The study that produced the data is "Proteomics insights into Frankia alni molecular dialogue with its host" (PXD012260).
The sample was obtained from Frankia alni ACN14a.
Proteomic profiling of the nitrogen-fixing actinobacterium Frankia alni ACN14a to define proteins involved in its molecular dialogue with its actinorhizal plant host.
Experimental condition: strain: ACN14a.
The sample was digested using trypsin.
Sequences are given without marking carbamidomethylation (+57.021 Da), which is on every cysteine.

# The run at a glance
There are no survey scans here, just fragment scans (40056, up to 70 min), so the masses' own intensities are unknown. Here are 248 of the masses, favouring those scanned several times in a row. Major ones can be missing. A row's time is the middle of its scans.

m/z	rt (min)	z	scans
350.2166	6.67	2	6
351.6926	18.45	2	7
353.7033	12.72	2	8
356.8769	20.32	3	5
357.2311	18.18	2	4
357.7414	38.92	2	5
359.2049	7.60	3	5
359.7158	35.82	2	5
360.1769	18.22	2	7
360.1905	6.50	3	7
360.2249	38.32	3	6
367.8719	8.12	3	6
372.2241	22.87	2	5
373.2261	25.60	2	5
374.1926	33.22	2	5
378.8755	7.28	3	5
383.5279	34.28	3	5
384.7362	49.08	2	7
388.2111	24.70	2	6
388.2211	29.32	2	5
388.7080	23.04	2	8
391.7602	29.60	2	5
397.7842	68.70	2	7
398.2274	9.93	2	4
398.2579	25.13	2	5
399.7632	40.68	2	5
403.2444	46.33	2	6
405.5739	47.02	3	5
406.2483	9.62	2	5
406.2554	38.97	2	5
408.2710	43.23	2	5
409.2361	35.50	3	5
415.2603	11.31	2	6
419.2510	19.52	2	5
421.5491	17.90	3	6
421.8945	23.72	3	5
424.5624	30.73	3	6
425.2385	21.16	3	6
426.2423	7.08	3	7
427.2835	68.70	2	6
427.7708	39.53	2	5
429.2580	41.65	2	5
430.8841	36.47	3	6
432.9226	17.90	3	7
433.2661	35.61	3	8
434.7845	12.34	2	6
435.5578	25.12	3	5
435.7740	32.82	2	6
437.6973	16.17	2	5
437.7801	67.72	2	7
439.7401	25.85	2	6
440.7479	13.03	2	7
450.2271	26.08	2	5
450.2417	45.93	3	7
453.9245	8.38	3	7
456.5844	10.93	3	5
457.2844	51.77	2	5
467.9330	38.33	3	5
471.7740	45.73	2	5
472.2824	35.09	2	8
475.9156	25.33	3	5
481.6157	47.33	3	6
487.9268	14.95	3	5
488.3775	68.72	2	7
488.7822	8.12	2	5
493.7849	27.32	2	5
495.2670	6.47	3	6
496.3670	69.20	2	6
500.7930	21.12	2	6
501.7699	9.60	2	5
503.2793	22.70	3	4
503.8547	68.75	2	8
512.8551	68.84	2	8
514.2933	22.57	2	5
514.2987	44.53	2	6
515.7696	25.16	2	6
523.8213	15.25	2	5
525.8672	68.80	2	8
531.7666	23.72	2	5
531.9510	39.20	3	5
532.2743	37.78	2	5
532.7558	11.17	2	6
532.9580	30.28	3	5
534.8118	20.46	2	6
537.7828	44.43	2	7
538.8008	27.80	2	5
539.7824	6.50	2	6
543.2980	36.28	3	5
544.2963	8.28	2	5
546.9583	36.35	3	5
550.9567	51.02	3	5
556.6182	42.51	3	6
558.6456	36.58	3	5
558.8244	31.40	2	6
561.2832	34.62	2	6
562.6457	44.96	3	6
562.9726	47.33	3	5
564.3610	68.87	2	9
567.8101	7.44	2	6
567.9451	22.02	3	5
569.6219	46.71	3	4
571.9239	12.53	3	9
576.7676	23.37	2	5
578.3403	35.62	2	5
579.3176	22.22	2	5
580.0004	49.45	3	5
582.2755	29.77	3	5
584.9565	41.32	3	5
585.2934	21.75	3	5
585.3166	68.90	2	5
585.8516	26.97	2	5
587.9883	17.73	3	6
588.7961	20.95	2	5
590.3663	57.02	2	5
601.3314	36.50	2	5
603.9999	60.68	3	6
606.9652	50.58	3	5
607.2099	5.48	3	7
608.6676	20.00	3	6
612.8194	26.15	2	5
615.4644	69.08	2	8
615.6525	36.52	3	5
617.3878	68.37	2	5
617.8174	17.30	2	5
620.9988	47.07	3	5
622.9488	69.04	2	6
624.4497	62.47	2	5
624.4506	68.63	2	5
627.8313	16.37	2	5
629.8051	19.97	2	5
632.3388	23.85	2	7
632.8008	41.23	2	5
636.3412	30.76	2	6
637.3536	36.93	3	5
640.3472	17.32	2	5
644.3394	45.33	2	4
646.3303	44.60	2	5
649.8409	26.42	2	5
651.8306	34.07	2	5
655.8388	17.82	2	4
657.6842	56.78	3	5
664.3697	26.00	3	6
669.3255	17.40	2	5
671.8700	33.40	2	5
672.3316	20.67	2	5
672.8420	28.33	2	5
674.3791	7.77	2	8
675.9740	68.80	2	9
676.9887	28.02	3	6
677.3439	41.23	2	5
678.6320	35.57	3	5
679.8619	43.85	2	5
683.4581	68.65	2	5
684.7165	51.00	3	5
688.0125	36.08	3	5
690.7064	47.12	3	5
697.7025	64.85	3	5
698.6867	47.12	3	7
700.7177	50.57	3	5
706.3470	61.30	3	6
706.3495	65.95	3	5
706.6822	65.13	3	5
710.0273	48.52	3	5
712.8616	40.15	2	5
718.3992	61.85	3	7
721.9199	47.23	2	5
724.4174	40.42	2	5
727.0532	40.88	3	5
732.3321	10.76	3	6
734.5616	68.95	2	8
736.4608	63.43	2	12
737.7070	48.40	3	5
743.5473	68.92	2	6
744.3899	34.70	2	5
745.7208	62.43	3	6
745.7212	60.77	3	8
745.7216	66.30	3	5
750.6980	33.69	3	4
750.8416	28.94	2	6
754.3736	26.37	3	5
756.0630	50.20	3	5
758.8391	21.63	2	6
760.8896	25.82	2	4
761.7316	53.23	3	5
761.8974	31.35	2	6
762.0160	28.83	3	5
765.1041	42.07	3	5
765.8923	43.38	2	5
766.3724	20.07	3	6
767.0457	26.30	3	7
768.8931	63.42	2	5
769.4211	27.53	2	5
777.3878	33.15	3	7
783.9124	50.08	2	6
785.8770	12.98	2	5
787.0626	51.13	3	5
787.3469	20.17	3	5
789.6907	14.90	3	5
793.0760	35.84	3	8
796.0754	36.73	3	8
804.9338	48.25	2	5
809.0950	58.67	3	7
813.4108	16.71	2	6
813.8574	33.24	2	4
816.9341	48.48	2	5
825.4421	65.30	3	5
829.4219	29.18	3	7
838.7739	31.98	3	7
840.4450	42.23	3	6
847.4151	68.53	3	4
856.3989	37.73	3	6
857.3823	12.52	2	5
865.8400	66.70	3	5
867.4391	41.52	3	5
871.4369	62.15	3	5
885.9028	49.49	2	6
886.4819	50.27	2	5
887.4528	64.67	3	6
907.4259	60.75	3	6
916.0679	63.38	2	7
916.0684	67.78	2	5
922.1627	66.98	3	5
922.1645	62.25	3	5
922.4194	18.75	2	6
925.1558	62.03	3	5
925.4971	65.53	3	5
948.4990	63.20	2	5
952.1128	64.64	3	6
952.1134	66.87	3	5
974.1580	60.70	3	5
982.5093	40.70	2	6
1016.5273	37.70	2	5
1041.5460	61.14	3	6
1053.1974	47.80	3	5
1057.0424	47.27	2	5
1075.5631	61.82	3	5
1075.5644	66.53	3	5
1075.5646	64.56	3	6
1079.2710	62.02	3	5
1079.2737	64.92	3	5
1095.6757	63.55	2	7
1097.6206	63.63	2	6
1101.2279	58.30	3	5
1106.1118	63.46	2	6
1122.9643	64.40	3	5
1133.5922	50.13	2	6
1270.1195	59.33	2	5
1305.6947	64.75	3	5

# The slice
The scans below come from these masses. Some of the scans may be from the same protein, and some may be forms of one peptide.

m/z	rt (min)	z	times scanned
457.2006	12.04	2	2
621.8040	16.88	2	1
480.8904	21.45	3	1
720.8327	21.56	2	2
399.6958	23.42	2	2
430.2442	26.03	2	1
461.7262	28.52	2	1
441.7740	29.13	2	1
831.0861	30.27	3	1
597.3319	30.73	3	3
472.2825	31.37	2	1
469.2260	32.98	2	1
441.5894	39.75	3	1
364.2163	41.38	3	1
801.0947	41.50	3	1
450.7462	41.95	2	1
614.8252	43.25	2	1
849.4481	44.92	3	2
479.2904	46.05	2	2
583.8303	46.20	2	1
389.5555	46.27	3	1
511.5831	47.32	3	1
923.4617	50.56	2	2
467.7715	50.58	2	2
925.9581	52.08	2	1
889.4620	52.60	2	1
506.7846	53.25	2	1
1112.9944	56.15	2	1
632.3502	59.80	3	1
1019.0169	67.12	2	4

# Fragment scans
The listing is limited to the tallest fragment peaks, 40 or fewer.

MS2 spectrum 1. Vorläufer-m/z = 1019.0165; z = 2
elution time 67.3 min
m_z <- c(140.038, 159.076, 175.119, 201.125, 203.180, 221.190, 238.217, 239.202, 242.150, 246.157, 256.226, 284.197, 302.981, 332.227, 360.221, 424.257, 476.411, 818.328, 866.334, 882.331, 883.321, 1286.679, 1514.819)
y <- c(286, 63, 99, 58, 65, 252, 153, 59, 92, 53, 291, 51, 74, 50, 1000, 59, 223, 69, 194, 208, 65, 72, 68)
What each peak is: -
Putative peptide: no peptide assigned

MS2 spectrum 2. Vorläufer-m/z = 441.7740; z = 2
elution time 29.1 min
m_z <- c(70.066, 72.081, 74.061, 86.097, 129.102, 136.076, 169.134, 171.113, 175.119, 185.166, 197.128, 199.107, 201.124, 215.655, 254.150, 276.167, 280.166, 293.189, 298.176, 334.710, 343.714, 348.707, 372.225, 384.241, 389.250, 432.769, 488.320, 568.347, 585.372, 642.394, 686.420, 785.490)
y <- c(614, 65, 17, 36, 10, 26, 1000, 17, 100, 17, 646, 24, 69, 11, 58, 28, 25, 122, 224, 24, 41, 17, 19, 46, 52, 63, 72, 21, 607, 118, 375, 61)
What each peak is:
ion	m/z
a2	169.134
b2	197.128
immonium P	70.066
y5	585.372
y6	686.420
b3	298.176
y5²⁺	293.189
y1	175.119
y4	488.320
int VT	201.124
immonium V	72.081
parent-H2O²⁺	432.769
y7	785.490
y3	389.250
y7-H2O²⁺	384.241
y6²⁺	343.714
immonium L/I	86.097
y2	276.167
b3-H2O	280.166
int TP	199.107
y6-H2O²⁺	334.710
y5-NH3	568.347
y3-NH3	372.225
immonium T	74.061
int TP-CO	171.113
Putative peptide: PVTPVLTR, almost certain, 99%

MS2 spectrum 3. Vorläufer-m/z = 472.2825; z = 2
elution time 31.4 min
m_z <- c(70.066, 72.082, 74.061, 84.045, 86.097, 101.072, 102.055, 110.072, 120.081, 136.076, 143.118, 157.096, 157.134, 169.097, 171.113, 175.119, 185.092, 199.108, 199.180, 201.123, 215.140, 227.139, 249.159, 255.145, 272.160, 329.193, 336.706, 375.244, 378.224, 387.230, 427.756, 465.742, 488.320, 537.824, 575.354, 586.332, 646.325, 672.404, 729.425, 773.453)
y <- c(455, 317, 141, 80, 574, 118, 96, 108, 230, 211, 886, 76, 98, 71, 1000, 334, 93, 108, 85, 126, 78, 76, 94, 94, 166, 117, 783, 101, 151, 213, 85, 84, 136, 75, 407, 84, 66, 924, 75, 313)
What each peak is:
ion	m/z
b2	171.113
y6	672.404
a2	143.118
y6²⁺	336.706
immonium L/I	86.097
immonium P	70.066
y5	575.354
y1	175.119
immonium V	72.082
y7	773.453
y7²⁺	387.230
b3	272.160
y7-H2O²⁺	378.224
immonium T	74.061
y4	488.320
int VT	201.123
int TP	199.108
int PS	185.092
y8-H2O²⁺	427.756
int LT	215.140
int PS-CO	157.096
Putative peptide: AVTPSLTVR, almost certain, 99%

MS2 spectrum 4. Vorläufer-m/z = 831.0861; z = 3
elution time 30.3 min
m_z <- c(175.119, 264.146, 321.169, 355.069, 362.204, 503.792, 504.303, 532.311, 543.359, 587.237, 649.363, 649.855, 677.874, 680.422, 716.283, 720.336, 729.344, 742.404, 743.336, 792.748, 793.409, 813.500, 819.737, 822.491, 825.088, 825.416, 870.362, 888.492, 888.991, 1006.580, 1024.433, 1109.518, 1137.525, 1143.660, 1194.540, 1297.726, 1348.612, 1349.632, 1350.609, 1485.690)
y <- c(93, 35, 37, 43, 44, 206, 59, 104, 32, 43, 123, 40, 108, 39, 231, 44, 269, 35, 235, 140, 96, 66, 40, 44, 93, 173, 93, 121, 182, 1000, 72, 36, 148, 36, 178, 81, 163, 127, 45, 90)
What each peak is:
ion	m/z
y10	1006.580
b15²⁺	743.336
b6	716.283
y10²⁺	503.792
y19²⁺ iso1	888.991
b12	1194.540
parent-NH3³⁺	825.416
b14	1348.612
b11	1137.525
y24³⁺	792.748
y13²⁺	649.363
y19²⁺	888.492
y14²⁺	677.874
y1	175.119
parent-H2O³⁺	825.088
b8	870.362
b15	1485.690
y13	1297.726
b10	1024.433
y8	822.491
b5	587.237
y6	680.422
y11	1143.660
a11	1109.518
y5	543.359
Putative peptide: DRGEEEPGPGLGPGHPSAAHALLAR, almost certain, 99%

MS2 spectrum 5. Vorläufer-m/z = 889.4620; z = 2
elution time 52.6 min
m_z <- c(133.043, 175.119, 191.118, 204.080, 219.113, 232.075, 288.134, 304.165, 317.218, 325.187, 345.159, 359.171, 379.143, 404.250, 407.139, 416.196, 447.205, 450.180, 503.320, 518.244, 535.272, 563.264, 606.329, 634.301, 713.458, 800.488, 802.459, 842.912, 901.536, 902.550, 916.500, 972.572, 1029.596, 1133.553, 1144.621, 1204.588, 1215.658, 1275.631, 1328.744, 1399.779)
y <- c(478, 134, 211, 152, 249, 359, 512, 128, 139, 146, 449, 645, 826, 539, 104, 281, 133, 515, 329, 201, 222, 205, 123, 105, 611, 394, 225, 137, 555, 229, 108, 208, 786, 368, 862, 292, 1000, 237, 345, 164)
What each peak is:
ion	m/z
y13	1215.658
y12	1144.621
b3	379.143
y11	1029.596
y7	713.458
y9	901.536
y4	404.250
b4	450.180
immonium C(cam)	133.043
int CAL	345.159
y8	800.488
int CA	232.075
y14	1328.744
y5	503.320
int CALA	416.196
b2	219.113
a5	535.272
a2	191.118
y10	972.572
b5	563.264
y15	1399.779
int CA-CO	204.080
y3	317.218
b6	634.301
Putative peptide: AFCALADGATSPIVSGIK, almost certain, 99%

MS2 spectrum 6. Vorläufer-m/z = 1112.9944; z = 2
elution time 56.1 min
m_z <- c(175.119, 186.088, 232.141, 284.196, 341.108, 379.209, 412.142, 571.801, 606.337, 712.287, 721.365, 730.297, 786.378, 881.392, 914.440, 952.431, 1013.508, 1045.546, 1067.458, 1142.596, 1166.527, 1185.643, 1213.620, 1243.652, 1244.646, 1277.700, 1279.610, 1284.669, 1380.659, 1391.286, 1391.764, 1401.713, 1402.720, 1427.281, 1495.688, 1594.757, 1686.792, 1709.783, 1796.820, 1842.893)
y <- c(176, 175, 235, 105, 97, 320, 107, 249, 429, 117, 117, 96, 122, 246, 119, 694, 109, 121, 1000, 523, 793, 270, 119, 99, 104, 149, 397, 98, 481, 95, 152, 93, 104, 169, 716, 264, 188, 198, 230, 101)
What each peak is:
ion	m/z
y9	1067.458
y10	1166.527
y13	1495.688
y8	952.431
y12	1380.659
y5	606.337
y11	1279.610
y3	379.209
y14	1594.757
y7	881.392
y2	232.141
y16	1796.820
y15	1709.783
y1	175.119
b2	186.088
y6	721.365
b8-H2O	712.287
b5-NH3	412.142
b4-NH3	341.108
b8	730.297
Putative peptide: GQGDASDVDTLVDACDNIFGR, almost certain, 99%
Another precursor seems to contribute: VAIVGVGNCAASLVQGVEYYR, charge 2, m/z 1113.07; its peaks: b3 284.196, y6 786.378, y7 914.440, y8 1013.508, y10 1213.620, y15 1686.792, y17 1842.893

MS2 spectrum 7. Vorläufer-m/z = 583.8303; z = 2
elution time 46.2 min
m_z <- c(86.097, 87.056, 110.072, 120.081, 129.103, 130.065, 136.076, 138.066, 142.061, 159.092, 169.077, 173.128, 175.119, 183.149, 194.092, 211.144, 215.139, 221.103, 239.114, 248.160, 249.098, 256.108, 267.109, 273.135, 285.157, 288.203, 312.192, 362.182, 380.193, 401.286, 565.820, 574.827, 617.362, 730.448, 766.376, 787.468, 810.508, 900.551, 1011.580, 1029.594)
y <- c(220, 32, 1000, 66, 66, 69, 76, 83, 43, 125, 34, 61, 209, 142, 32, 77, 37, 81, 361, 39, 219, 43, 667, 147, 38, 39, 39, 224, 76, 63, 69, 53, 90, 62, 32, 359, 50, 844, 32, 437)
What each peak is:
ion	m/z
immonium H	110.072
y8	900.551
b2	267.109
y9	1029.594
a2	239.114
y7	787.468
b3-H2O	362.182
immonium L/I	86.097
b2-H2O	249.098
y1	175.119
y5	617.362
b3	380.193
y3	401.286
y6	730.448
parent-H2O²⁺	574.827
y2	288.203
b7	766.376
y9-H2O	1011.580
Putative peptide: HELGLSELLR, almost certain, 99%

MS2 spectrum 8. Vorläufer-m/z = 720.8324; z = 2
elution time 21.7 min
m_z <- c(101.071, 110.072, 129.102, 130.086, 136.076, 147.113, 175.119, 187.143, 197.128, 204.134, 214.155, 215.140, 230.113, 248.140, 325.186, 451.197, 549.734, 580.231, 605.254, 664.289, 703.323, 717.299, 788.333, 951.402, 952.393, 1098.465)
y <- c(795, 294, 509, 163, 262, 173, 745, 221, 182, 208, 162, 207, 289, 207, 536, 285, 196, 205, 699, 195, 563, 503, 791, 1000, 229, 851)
What each peak is:
ion	m/z
y8	951.402
y9	1098.465
immonium Q	101.071
y7	788.333
y10-NH3²⁺	605.254
b3-H2O	325.186
y1-H2O	129.102
y6	717.299
immonium H	110.072
int TQ	230.113
y4	451.197
immonium Y	136.076
a2	187.143
y2	204.134
b2	215.140
y5	580.231
y9²⁺	549.734
y11²⁺	664.289
b2-H2O	197.128
y1	147.113
y1-NH3	130.086
Putative peptide: LTQFYAHESCGK, almost certain, 99%

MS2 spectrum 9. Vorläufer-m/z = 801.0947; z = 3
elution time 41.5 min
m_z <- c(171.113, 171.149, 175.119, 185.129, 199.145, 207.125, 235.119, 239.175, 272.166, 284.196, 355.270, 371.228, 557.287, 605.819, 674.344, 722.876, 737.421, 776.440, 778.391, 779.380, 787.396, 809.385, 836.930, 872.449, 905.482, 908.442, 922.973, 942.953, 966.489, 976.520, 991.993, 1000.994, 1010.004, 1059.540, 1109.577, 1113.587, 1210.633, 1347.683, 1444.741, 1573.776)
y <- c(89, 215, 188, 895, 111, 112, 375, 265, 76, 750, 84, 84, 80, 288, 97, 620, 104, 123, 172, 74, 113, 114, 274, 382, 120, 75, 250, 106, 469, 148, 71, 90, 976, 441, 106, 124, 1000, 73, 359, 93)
What each peak is:
ion	m/z
y11	1210.633
y19²⁺	1010.004
b2	185.129
b3	284.196
y13²⁺	722.876
y18²⁺	966.489
y20²⁺	1059.540
y16²⁺	872.449
int PH	235.119
y13	1444.741
y11²⁺	605.819
y15²⁺	836.930
y17²⁺	922.973
int VV-CO	171.149
y1	175.119
y14-H2O²⁺	778.391
y9	976.520
y10	1113.587
y7	776.440
y8	905.482
y14²⁺	787.396
int PH-CO	207.125
int VV	199.145
y12²⁺	674.344
y14	1573.776
y19-H2O²⁺	1000.994
int AV	171.113
y10²⁺	557.287
y12	1347.683
Putative peptide: LAVVSSTAVEPHPHAEGGFLLNR, almost certain, 99%

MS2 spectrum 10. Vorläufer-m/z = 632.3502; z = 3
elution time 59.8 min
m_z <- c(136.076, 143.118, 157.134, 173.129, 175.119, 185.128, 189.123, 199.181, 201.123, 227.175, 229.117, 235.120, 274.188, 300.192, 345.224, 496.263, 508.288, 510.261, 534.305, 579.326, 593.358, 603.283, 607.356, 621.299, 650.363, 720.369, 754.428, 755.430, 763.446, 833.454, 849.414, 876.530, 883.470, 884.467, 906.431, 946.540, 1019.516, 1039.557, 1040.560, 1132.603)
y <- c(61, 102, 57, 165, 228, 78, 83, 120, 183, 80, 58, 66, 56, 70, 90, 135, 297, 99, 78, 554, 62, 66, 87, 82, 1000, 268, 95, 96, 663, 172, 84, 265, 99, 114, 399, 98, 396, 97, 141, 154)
What each peak is:
ion	m/z
y6	650.363
y7	763.446
y5	579.326
b9	906.431
b10	1019.516
y4	508.288
b7	720.369
y8	876.530
y1	175.119
b11	1132.603
int II-CO	199.181
b10²⁺	510.261
y3	345.224
b8	849.414
b6	621.299
int II	227.175
int IA	185.128
int PHSLV	534.305
b6-H2O	603.283
int PH	235.120
immonium Y	136.076
int VE	229.117
int IA-CO	157.134
y2	274.188
Putative peptide: ADPHSLVEGIIIAAYAVR, almost certain, 99%
Another precursor seems to contribute: SIVIAGAGAIGVEFGYVLR, charge 3, m/z 631.36; its peaks: b2 201.123, b3 300.192, y5 607.356, y6 754.428, y7 883.470, y9 1039.557

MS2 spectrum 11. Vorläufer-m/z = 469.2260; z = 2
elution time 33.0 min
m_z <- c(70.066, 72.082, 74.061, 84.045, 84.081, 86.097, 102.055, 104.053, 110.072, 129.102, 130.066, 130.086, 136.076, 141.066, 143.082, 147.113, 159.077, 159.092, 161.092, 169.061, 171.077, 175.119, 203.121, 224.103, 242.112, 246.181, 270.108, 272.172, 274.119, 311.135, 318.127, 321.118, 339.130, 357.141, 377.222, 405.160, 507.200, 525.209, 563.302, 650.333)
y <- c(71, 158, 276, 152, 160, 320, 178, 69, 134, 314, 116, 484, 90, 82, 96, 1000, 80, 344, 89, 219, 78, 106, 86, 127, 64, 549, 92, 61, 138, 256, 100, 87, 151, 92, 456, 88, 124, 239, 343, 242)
What each peak is:
ion	m/z
y1	147.113
y2	246.181
y1-NH3	130.086
y3	377.222
immonium W	159.092
y4	563.302
y1-H2O	129.102
immonium T	74.061
y5	650.333
b2-H2O	169.061
a1	102.055
immonium K-NH3	84.081
immonium V	72.082
immonium E-H2O	84.045
int SW	274.119
int WM	318.127
b3-H2O	270.108
b4-H2O	357.141
int SWM	405.160
a2	159.077
immonium M	104.053
Putative peptide: EGTSWMVK, almost certain, 99%

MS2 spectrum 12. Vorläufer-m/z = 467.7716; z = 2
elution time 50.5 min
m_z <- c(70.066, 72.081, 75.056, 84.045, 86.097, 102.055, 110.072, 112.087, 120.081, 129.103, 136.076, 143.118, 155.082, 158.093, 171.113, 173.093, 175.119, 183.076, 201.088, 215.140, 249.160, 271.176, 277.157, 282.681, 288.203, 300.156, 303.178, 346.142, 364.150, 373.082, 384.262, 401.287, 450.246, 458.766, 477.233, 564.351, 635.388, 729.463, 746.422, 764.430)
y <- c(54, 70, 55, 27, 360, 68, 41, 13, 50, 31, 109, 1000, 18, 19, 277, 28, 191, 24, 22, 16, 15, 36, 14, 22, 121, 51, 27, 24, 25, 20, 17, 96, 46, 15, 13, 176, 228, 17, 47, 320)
What each peak is:
ion	m/z
a2	143.118
immonium L/I	86.097
y6	764.430
b2	171.113
y5	635.388
y1	175.119
y4	564.351
y2	288.203
immonium Y	136.076
y3	401.287
immonium E	102.055
b3	300.156
y6-H2O	746.422
y2-NH3	271.176
int EA-CO	173.093
immonium E-H2O	84.045
int EAY	364.150
int EAY-H2O	346.142
int EA-H2O	183.076
int EA	201.088
y4²⁺	282.681
y1-NH3	158.093
y3-NH3	384.262
parent-H2O²⁺	458.766
int YL-CO	249.160
int YL	277.157
immonium R-NH3	112.087
int IEAY	477.233
Putative peptide: GIEAYLLR, almost certain, 99%

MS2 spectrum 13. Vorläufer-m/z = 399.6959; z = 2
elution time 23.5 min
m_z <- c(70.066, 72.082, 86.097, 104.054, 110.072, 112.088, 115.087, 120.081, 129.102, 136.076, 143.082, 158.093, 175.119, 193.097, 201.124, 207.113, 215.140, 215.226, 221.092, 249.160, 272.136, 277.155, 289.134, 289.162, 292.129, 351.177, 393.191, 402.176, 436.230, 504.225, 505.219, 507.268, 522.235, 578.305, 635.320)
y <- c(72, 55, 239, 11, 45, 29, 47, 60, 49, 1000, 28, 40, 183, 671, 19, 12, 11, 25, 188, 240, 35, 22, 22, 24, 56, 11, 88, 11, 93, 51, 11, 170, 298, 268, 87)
What each peak is:
ion	m/z
immonium Y	136.076
a2	193.097
y5	578.305
b2	221.092
y1	175.119
y4	507.268
y3	436.230
immonium F	120.081
b3	292.129
int AA-CO	115.087
y1-NH3	158.093
y2-NH3	272.136
immonium R-NH3	112.088
int AA	143.082
y2	289.162
Putative peptide: GYAAFNR, highly likely, 90%

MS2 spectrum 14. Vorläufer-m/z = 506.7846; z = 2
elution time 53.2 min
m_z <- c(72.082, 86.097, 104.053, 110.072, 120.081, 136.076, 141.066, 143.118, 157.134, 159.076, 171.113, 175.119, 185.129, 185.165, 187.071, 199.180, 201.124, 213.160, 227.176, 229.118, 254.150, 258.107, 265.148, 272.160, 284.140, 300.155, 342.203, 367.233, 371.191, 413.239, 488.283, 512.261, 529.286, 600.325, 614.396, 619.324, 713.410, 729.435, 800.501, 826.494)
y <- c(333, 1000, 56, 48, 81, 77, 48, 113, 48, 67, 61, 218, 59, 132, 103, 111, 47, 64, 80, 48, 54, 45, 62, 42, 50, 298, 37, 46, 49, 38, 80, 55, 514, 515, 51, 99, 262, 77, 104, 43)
What each peak is:
ion	m/z
immonium L/I	86.097
y5	600.325
y4	529.286
b3	300.155
y6	713.410
y1	175.119
int LL-CO	199.180
b2	187.071
int LL	227.176
a2	159.076
y4²⁺	265.148
int LA	185.129
y4-NH3	512.261
int PW	284.140
int LA-CO	157.134
int DL	229.118
int DL-CO	201.124
y7	826.494
a3	272.160
b4	413.239
int DLL	342.203
Putative peptide: ADLLAPWAR, almost certain, 99%

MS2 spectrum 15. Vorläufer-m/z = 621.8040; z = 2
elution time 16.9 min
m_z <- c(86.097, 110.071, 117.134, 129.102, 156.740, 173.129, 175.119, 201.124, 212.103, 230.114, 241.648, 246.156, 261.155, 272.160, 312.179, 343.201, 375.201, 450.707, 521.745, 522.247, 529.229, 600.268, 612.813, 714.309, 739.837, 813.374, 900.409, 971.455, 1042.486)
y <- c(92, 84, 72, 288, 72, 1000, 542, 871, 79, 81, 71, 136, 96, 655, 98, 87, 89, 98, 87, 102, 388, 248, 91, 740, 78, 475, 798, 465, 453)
What each peak is:
ion	m/z
a2	173.129
b2	201.124
y8	900.409
y6	714.309
b3	272.160
y1	175.119
y7	813.374
y9	971.455
y10	1042.486
y4	529.229
y5	600.268
y10²⁺ iso1	522.247
y2	312.179
y8²⁺	450.707
immonium L/I	86.097
b4	343.201
y10²⁺	521.745
immonium H	110.071
int AAS	230.114
int AAS-H2O	212.103
Putative peptide: SLAASVNAGCHR, almost certain, 99%

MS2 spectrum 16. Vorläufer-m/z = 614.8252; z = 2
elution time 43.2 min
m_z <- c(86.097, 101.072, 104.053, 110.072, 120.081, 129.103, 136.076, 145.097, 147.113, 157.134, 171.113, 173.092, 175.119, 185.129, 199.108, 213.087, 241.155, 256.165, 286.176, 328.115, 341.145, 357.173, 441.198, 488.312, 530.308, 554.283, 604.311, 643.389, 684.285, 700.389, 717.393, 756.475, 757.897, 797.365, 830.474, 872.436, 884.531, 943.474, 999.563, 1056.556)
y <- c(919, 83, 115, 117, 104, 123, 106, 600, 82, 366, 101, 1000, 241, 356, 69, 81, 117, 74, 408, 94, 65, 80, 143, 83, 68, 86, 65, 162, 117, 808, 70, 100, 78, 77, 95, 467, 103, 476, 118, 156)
What each peak is:
ion	m/z
b2	173.092
immonium L/I	86.097
y6	700.389
a2	145.097
y9	943.474
y8	872.436
b3	286.176
int AL-CO	157.134
int AL	185.129
y10	1056.556
int PDDL	441.198
y1-H2O	129.103
int DPD	328.115
int PDDLI	554.283
y4	488.312
y1	147.113
int DP	213.087
int ALA	256.165
int AGDP	341.145
Putative peptide: TALAGDPDDLIK, almost certain, 99%

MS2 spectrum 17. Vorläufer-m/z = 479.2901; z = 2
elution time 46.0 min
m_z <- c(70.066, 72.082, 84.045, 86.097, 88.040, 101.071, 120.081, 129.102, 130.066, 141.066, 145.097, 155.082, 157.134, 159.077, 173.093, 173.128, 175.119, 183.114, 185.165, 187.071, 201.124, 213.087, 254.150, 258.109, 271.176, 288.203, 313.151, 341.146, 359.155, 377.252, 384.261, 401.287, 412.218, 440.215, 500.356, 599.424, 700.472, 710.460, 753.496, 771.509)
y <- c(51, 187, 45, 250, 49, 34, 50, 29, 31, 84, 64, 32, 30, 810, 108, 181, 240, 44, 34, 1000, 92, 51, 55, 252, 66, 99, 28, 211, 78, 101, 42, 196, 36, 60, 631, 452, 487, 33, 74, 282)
What each peak is:
ion	m/z
b2	187.071
a2	159.077
y4	500.356
y6	700.472
y5	599.424
y7	771.509
b3	258.109
immonium L/I	86.097
y1	175.119
b4-H2O	341.146
y3	401.287
immonium V	72.082
int TV-CO	173.128
int AT	173.093
y7-H2O²⁺	377.252
y2	288.203
int TV	201.124
b4	359.155
y7-H2O	753.496
y2-NH3	271.176
int AT-CO	145.097
b5-H2O	440.215
a1	88.040
int TV-H2O	183.114
y3-NH3	384.261
int AT-H2O	155.082
Putative peptide: DAATVVLLR, almost certain, 99%

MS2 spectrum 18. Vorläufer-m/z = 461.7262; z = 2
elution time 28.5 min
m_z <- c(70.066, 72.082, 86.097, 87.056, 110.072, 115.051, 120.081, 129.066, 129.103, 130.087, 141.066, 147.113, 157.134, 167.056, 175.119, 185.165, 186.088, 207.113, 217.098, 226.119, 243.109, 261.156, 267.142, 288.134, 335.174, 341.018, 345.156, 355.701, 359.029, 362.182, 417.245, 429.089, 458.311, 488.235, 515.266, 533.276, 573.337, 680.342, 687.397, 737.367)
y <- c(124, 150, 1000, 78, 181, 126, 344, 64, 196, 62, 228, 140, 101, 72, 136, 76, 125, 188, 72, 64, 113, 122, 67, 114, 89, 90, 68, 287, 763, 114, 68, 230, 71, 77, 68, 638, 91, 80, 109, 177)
What each peak is:
ion	m/z
y5	533.276
immonium F	120.081
y1-H2O	129.103
y7	737.367
y1	147.113
b2	115.051
b3	186.088
immonium P	70.066
b4	243.109
y3	335.174
y6	680.342
a2	87.056
y5-H2O	515.266
y5²⁺	267.142
y1-NH3	130.087
Putative peptide: GGAGFPTGMK, almost certain, 99%

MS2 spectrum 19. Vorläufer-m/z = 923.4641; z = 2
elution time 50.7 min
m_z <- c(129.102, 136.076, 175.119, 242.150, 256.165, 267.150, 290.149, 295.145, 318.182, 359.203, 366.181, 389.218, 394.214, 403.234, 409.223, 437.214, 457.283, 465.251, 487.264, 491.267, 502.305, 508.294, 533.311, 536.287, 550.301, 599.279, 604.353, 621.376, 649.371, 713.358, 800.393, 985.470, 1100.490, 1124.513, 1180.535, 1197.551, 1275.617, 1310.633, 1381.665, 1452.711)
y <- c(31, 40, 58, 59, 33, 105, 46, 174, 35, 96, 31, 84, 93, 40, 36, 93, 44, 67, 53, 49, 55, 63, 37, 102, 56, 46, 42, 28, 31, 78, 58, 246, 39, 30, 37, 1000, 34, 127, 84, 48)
What each peak is:
ion	m/z
y11	1197.551
y9	985.470
b2	295.145
y12	1310.633
a2	267.150
b5	536.287
y3	359.203
b3	394.214
y13	1381.665
int FVAA	389.218
y6	713.358
b4	465.251
a5	508.294
int VAA	242.150
y1	175.119
y7	800.393
y4	487.264
y14	1452.711
y11²⁺	599.279
y10	1100.490
y11-NH3	1180.535
int FVA	318.182
int AAL	256.165
b6	649.371
a6	621.376
Putative peptide: FFVAALPDGQSPEQPSR, almost certain, 99%

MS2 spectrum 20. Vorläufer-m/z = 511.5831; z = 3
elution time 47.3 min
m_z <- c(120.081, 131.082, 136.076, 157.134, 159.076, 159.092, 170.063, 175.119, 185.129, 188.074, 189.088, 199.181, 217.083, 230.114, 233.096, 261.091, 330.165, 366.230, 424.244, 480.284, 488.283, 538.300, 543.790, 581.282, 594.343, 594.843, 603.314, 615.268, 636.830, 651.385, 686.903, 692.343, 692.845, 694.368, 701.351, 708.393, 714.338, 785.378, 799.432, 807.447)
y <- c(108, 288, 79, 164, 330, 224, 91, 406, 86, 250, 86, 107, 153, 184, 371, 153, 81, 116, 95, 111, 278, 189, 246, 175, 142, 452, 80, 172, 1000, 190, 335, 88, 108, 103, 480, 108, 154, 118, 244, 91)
What each peak is:
ion	m/z
y10²⁺	636.830
y11²⁺	701.351
y1	175.119
a2	233.096
y4	488.283
y9²⁺	543.790
y7	799.432
immonium W	159.092
int AL-CO	157.134
b2	261.091
y11-NH3²⁺	692.845
y11-H2O²⁺	692.343
int AL	185.129
y5	603.314
Putative peptide: MEWMRPVDALER, almost certain, 99%

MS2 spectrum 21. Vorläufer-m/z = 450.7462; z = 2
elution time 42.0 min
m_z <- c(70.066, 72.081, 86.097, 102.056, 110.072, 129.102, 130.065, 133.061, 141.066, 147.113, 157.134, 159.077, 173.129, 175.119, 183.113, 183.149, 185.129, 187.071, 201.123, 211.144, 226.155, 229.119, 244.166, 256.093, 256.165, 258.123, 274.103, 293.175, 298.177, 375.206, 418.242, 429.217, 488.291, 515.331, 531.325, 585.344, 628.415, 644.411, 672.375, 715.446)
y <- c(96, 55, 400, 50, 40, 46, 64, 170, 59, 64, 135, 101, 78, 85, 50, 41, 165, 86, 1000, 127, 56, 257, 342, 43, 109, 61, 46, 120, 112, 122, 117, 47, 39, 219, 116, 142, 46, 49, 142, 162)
What each peak is:
ion	m/z
a2	201.123
immonium L/I	86.097
y2	244.166
b2	229.119
y5	585.344
y6	672.375
int PI	211.144
y3	375.206
y5²⁺	293.175
int LSP	298.177
immonium P	70.066
y1	147.113
y2-H2O	226.155
int SPIM	429.217
y1-H2O	129.102
int PI-CO	183.149
y4	488.291
Putative peptide: DLSPIMPK, almost certain, 99%
Another precursor seems to contribute: LAALLGVSR, charge 2, m/z 450.29; its peaks: y1 175.119, b2 185.129, b3 256.165, y4 418.242, y5 531.325, y6 644.411, y7 715.446

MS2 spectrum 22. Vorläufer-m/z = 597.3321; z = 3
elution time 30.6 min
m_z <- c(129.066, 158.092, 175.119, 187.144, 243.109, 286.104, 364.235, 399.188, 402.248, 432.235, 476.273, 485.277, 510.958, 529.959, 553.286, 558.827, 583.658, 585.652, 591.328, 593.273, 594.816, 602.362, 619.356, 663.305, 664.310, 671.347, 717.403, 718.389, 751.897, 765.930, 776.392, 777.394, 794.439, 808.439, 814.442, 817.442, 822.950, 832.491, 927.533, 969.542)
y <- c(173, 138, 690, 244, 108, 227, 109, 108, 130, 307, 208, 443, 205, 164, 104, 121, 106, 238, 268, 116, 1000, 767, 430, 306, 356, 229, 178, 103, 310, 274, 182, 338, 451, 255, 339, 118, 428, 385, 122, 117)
What each peak is: -
Putative peptide: none found

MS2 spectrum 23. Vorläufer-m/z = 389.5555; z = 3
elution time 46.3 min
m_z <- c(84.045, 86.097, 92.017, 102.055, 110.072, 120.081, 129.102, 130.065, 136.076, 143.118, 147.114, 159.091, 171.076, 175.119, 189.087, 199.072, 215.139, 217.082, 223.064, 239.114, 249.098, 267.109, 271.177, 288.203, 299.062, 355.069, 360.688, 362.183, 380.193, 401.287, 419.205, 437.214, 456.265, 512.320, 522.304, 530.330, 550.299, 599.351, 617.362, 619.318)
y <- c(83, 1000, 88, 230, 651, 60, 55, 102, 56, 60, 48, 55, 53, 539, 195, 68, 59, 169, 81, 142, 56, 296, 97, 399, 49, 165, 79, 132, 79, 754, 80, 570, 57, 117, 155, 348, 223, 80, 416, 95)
Same neutral mass as scan 7, in a different charge state and at about the same time. Recurring here: that scan's b2, b3, y1, y2, y3 and y5.
What each peak is:
ion	m/z
immonium L/I	86.097
y3	401.287
immonium H	110.072
b4	437.214
y1	175.119
y5	617.362
y2	288.203
y4	530.330
b2	267.109
immonium E	102.055
b5	550.299
int SE-CO	189.087
int SE	217.082
a5	522.304
a2	239.114
b3-H2O	362.183
y4-H2O	512.320
y2-NH3	271.177
b6-H2O	619.318
immonium E-H2O	84.045
y5-H2O	599.351
b4-H2O	419.205
b3	380.193
int SE-H2O	199.072
b2-H2O	249.098
Putative peptide: HELGLSELLR, almost certain, 99%

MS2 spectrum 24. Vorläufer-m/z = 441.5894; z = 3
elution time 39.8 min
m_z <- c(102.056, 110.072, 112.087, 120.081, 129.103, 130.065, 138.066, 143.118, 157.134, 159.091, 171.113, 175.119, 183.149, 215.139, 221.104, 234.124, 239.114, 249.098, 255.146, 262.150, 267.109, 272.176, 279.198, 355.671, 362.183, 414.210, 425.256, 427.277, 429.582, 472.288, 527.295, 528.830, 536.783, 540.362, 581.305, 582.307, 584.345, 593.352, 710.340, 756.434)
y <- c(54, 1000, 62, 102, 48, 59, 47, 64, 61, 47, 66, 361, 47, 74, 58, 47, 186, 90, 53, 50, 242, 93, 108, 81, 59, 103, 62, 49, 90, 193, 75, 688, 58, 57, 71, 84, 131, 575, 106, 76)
What each peak is:
ion	m/z
immonium H	110.072
y9²⁺	528.830
y10²⁺	593.352
y1	175.119
b2	267.109
y8²⁺	472.288
a2	239.114
y10-H2O²⁺	584.345
y4²⁺	279.198
b2-H2O	249.098
y6-NH3	756.434
int LG	171.113
int LG-CO	143.118
immonium R-NH3	112.087
b3-H2O	362.183
y4-NH3	540.362
immonium E	102.056
y3-NH3	427.277
Putative peptide: HELGLSELLRR, almost certain, 99%

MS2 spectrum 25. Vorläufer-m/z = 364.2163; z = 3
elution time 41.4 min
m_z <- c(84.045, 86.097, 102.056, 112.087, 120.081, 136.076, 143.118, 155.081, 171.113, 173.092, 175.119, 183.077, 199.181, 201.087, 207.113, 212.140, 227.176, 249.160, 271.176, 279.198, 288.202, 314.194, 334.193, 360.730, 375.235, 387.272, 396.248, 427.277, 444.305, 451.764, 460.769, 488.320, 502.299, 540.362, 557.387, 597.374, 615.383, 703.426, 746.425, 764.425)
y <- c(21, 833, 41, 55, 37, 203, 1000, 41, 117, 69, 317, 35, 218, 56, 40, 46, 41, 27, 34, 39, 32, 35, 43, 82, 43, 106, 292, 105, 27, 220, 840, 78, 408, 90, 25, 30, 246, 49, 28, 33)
Against scan 12, this peptide measures about 156.10 Da heavier. The peaks in common include scan 12's b2 and y1. Shifted by that mass, divided by the ion's charge: that scan's y2 to 444.305 (y3 here), y3 to 557.387 (y4 here), y4²⁺ to 360.730 (y5²⁺ here).
What each peak is:
ion	m/z
a2	143.118
y7²⁺	460.769
immonium L/I	86.097
y1	175.119
y6²⁺	396.248
y7-H2O²⁺	451.764
int LL-CO	199.181
immonium Y	136.076
b2	171.113
y3-NH3	427.277
y4-NH3	540.362
y5²⁺	360.730
int EA-CO	173.092
int EA	201.087
immonium R-NH3	112.087
y5-NH3	703.426
immonium E	102.056
int LL	227.176
y4²⁺	279.198
y2-NH3	314.194
int EA-H2O	183.077
y3	444.305
y4	557.387
immonium E-H2O	84.045
Putative peptide: GIEAYLLRR, almost certain, 99%

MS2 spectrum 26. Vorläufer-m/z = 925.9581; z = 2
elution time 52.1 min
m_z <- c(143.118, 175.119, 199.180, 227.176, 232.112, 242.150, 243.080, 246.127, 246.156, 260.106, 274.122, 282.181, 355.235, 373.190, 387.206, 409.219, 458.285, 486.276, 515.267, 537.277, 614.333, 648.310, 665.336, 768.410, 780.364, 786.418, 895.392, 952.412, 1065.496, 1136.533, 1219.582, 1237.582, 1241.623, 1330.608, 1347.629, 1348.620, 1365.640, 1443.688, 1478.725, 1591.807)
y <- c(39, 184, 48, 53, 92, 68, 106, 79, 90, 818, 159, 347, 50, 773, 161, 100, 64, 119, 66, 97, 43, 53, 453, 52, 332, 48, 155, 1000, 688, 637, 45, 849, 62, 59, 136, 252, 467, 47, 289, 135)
What each peak is:
ion	m/z
y9	952.412
y12	1237.582
b2	260.106
b3	373.190
y10	1065.496
y11	1136.533
y13	1365.640
y6	665.336
y7	780.364
y14	1478.725
y13-NH3	1348.620
y1	175.119
int CLL	387.206
int CL	274.122
y8	895.392
y13-H2O	1347.629
y15	1591.807
b4	486.276
y3	409.219
y5	537.277
a2	232.112
y2	246.156
int CL-CO	246.127
int LQ	242.150
int CLLQ	515.267
y6-NH3	648.310
int LL	227.176
b7-H2O	768.410
int LLQ	355.235
b7	786.418
int LL-CO	199.180
y12-H2O	1219.582
b5	614.333
Putative peptide: VCLLQTALGDDQGAYAR, almost certain, 99%

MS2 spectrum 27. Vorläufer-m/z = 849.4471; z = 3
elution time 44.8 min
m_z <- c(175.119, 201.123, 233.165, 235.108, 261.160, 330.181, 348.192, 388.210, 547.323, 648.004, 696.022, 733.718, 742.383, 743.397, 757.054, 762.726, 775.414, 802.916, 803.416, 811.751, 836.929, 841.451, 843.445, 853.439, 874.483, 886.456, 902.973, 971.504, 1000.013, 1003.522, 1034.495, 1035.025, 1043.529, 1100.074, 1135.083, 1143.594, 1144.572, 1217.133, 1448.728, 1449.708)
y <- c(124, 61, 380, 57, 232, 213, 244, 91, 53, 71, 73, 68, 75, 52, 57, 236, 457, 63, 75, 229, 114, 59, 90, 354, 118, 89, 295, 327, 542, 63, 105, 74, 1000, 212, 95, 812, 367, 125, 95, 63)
What each peak is:
ion	m/z
y19²⁺	1043.529
y21²⁺	1143.594
y18²⁺	1000.013
y7	775.414
a2	233.165
y15²⁺	853.439
y17²⁺	971.504
y16²⁺	902.973
b3	348.192
y21³⁺	762.726
b2	261.160
y22³⁺	811.751
b3-H2O	330.181
y20²⁺	1100.074
y22²⁺	1217.133
y1	175.119
y8	874.483
b15²⁺	836.929
y21-NH3²⁺	1135.083
y13	1448.728
y7²⁺	388.210
parent-H2O³⁺	843.445
b16²⁺	886.456
y14²⁺ iso1	803.416
b7	742.383
y19-NH3²⁺	1035.025
y20³⁺	733.718
y14²⁺	802.916
y9	1003.522
int SL	201.123
b8	841.451
int FS	235.108
y5	547.323
Putative peptide: IFSLSGHVTRPGQYEVPMGTTLR, almost certain, 99%

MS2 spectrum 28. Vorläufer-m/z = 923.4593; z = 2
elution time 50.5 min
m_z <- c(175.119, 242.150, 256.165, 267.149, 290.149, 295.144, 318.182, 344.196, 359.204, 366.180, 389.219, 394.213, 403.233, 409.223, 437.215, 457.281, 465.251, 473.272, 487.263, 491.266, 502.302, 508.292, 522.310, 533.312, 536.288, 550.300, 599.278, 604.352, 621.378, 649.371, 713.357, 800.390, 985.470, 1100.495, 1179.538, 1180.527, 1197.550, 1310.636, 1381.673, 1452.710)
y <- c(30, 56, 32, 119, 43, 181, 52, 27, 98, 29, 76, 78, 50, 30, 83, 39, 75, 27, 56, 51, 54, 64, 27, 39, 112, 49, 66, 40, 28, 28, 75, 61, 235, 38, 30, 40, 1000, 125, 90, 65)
Same precursor as scan 19 and at about the same time. Recurring here: that scan's y7, y9, y10, y11, y11²⁺, y12, y13 and y14.
What each peak is:
ion	m/z
y11	1197.550
y9	985.470
b2	295.144
y12	1310.636
a2	267.149
b5	536.288
y3	359.204
y13	1381.673
b3	394.213
int FVAA	389.219
y6	713.357
b4	465.251
y11²⁺	599.278
y14	1452.710
a5	508.292
y7	800.390
int VAA	242.150
y4	487.263
int FVA	318.182
y11-NH3	1180.527
y10	1100.495
int AAL	256.165
y11-H2O	1179.538
y1	175.119
a6	621.378
b6	649.371
Putative peptide: FFVAALPDGQSPEQPSR, almost certain, 99%

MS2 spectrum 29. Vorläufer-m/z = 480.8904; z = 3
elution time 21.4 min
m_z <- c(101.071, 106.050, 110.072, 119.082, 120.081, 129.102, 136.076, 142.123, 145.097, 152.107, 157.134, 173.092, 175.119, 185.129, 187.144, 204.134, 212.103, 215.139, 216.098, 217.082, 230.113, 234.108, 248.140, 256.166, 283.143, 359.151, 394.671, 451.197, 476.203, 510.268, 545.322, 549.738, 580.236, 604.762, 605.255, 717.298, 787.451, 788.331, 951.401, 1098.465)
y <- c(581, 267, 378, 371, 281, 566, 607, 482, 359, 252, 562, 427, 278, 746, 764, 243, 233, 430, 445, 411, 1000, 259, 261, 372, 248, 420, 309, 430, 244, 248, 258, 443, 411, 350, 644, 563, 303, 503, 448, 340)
The same neutral mass as scan 8, in a different charge state and at about the same time. The peaks in common include scan 8's y2, y4, y5, y6, y7, y8, y9 and y9²⁺.
What each peak is:
ion	m/z
int TQ	230.113
a2	187.144
y10-NH3²⁺	605.255
immonium Y	136.076
immonium Q	101.071
y1-H2O	129.102
y6	717.298
y7	788.331
y8	951.401
y9²⁺	549.738
b2	215.139
y4	451.197
y6²⁺	359.151
int ES	217.082
y5	580.236
immonium H	110.072
y10-H2O²⁺	604.762
y9	1098.465
y7²⁺	394.671
immonium F	120.081
y8²⁺	476.203
y2	204.134
int TQ-H2O	212.103
Putative peptide: LTQFYAHESCGK, almost certain, 99%

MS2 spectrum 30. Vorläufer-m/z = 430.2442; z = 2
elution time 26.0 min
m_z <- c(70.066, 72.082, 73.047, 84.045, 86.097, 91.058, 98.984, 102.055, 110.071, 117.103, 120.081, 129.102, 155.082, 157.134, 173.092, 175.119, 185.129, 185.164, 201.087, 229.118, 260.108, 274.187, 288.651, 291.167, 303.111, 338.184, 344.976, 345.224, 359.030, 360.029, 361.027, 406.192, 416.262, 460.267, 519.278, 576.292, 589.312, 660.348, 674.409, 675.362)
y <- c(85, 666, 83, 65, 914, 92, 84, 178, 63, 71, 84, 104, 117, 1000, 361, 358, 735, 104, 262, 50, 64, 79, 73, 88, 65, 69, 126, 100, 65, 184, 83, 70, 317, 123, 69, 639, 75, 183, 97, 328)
What each peak is:
ion	m/z
a2	157.134
immonium L/I	86.097
b2	185.129
immonium V	72.082
y5	576.292
y1	175.119
y6	675.362
y4	416.262
y3	345.224
y2	274.187
y5²⁺	288.651
y6²⁺	338.184
int CAA	303.111
int VC	260.108
Putative peptide: ALVCAAVR, almost certain, 99%

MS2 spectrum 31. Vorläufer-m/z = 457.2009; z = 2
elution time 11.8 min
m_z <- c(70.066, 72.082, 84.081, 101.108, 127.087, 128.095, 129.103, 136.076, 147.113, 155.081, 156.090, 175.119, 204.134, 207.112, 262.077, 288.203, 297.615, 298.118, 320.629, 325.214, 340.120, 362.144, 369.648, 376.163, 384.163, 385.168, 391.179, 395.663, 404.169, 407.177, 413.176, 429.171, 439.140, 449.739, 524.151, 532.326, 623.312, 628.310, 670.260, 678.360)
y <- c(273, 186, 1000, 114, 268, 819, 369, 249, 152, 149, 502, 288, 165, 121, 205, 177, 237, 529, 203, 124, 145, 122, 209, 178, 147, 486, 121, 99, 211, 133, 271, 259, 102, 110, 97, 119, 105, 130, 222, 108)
What each peak is: -
Putative peptide: unknown

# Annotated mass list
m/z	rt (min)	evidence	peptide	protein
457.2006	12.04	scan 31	unknown	-
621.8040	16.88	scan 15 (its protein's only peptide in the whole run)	SLAASVNAGCHR	MoxR-like regulatory protein (Q0RBW8) (rests on one peptide)
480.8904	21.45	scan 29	LTQFYAHESCGK	nuoF
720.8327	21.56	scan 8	LTQFYAHESCGK	nuoF
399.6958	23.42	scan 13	GYAAFNR	Peptidase E (Q0RFF0)
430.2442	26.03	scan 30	ALVCAAVR	Nudix hydrolase domain-containing protein (Q0RBK8)
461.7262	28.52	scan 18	GGAGFPTGMK	nuoF
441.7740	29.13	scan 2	PVTPVLTR	nuoF
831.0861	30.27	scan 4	DRGEEEPGPGLGPGHPSAAHALLAR	Uncharacterized protein (Q0RH77)
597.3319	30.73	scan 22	unknown	-
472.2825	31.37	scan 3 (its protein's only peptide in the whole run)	AVTPSLTVR	ABC transporter, nucleotide binding/ATPase protein (Q0RJ43) (rests on one peptide)
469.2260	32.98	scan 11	EGTSWMVK	nuoF
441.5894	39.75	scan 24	HELGLSELLRR	Nudix hydrolase domain-containing protein (Q0RBK8)
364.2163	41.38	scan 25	GIEAYLLRR	Nudix hydrolase domain-containing protein (Q0RBK8)
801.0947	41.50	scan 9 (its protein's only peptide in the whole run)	LAVVSSTAVEPHPHAEGGFLLNR	Flavin reductase (Q0RKG9) (rests on one peptide)
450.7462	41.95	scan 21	DLSPIMPK	Nudix hydrolase domain-containing protein (Q0RBK8)
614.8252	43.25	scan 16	TALAGDPDDLIK	nuoF
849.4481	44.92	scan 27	IFSLSGHVTRPGQYEVPMGTTLR	nuoF
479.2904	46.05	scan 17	DAATVVLLR	Nudix hydrolase domain-containing protein (Q0RBK8)
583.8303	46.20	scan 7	HELGLSELLR	Nudix hydrolase domain-containing protein (Q0RBK8)
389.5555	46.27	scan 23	HELGLSELLR	Nudix hydrolase domain-containing protein (Q0RBK8)
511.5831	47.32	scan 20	MEWMRPVDALER	Nudix hydrolase domain-containing protein (Q0RBK8)
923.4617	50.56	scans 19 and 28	FFVAALPDGQSPEQPSR	Nudix hydrolase domain-containing protein (Q0RBK8)
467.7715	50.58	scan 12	GIEAYLLR	Nudix hydrolase domain-containing protein (Q0RBK8)
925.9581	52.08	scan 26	VCLLQTALGDDQGAYAR	Peptidase E (Q0RFF0)
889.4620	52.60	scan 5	AFCALADGATSPIVSGIK	nuoF
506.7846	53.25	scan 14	ADLLAPWAR	Nudix hydrolase domain-containing protein (Q0RBK8)
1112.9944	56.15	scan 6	GQGDASDVDTLVDACDNIFGR	nuoF
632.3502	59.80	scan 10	ADPHSLVEGIIIAAYAVR	nuoF
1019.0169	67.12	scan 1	unknown	-

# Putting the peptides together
- Scans 2, 5, 6, 8, 10, 11, 16, 18, 27 and 29: 9 peptides of NADH-quinone oxidoreductase subunit F (nuoF, Q0RRW3). These scans cover residues 2-9, 33-44, 55-64, 98-115, 240-262, 332-343, 349-356 and 364-402 of its 443 residues.
- Scans 7, 12, 14, 17, 19, 20, 21, 23, 24, 25, 28 and 30: 10 peptides of Nudix hydrolase domain-containing protein (FRAAL6553, Q0RBK8). These scans cover residues 3-11, 18-26, 76-83, 133-143, 150-158, 173-189, 194-205 and 241-248 of its 294 residues.
- Scans 13 and 26: 2 peptides of Peptidase E (FRAAL5155, Q0RFF0). These scans cover residues 145-168 of its 354 residues.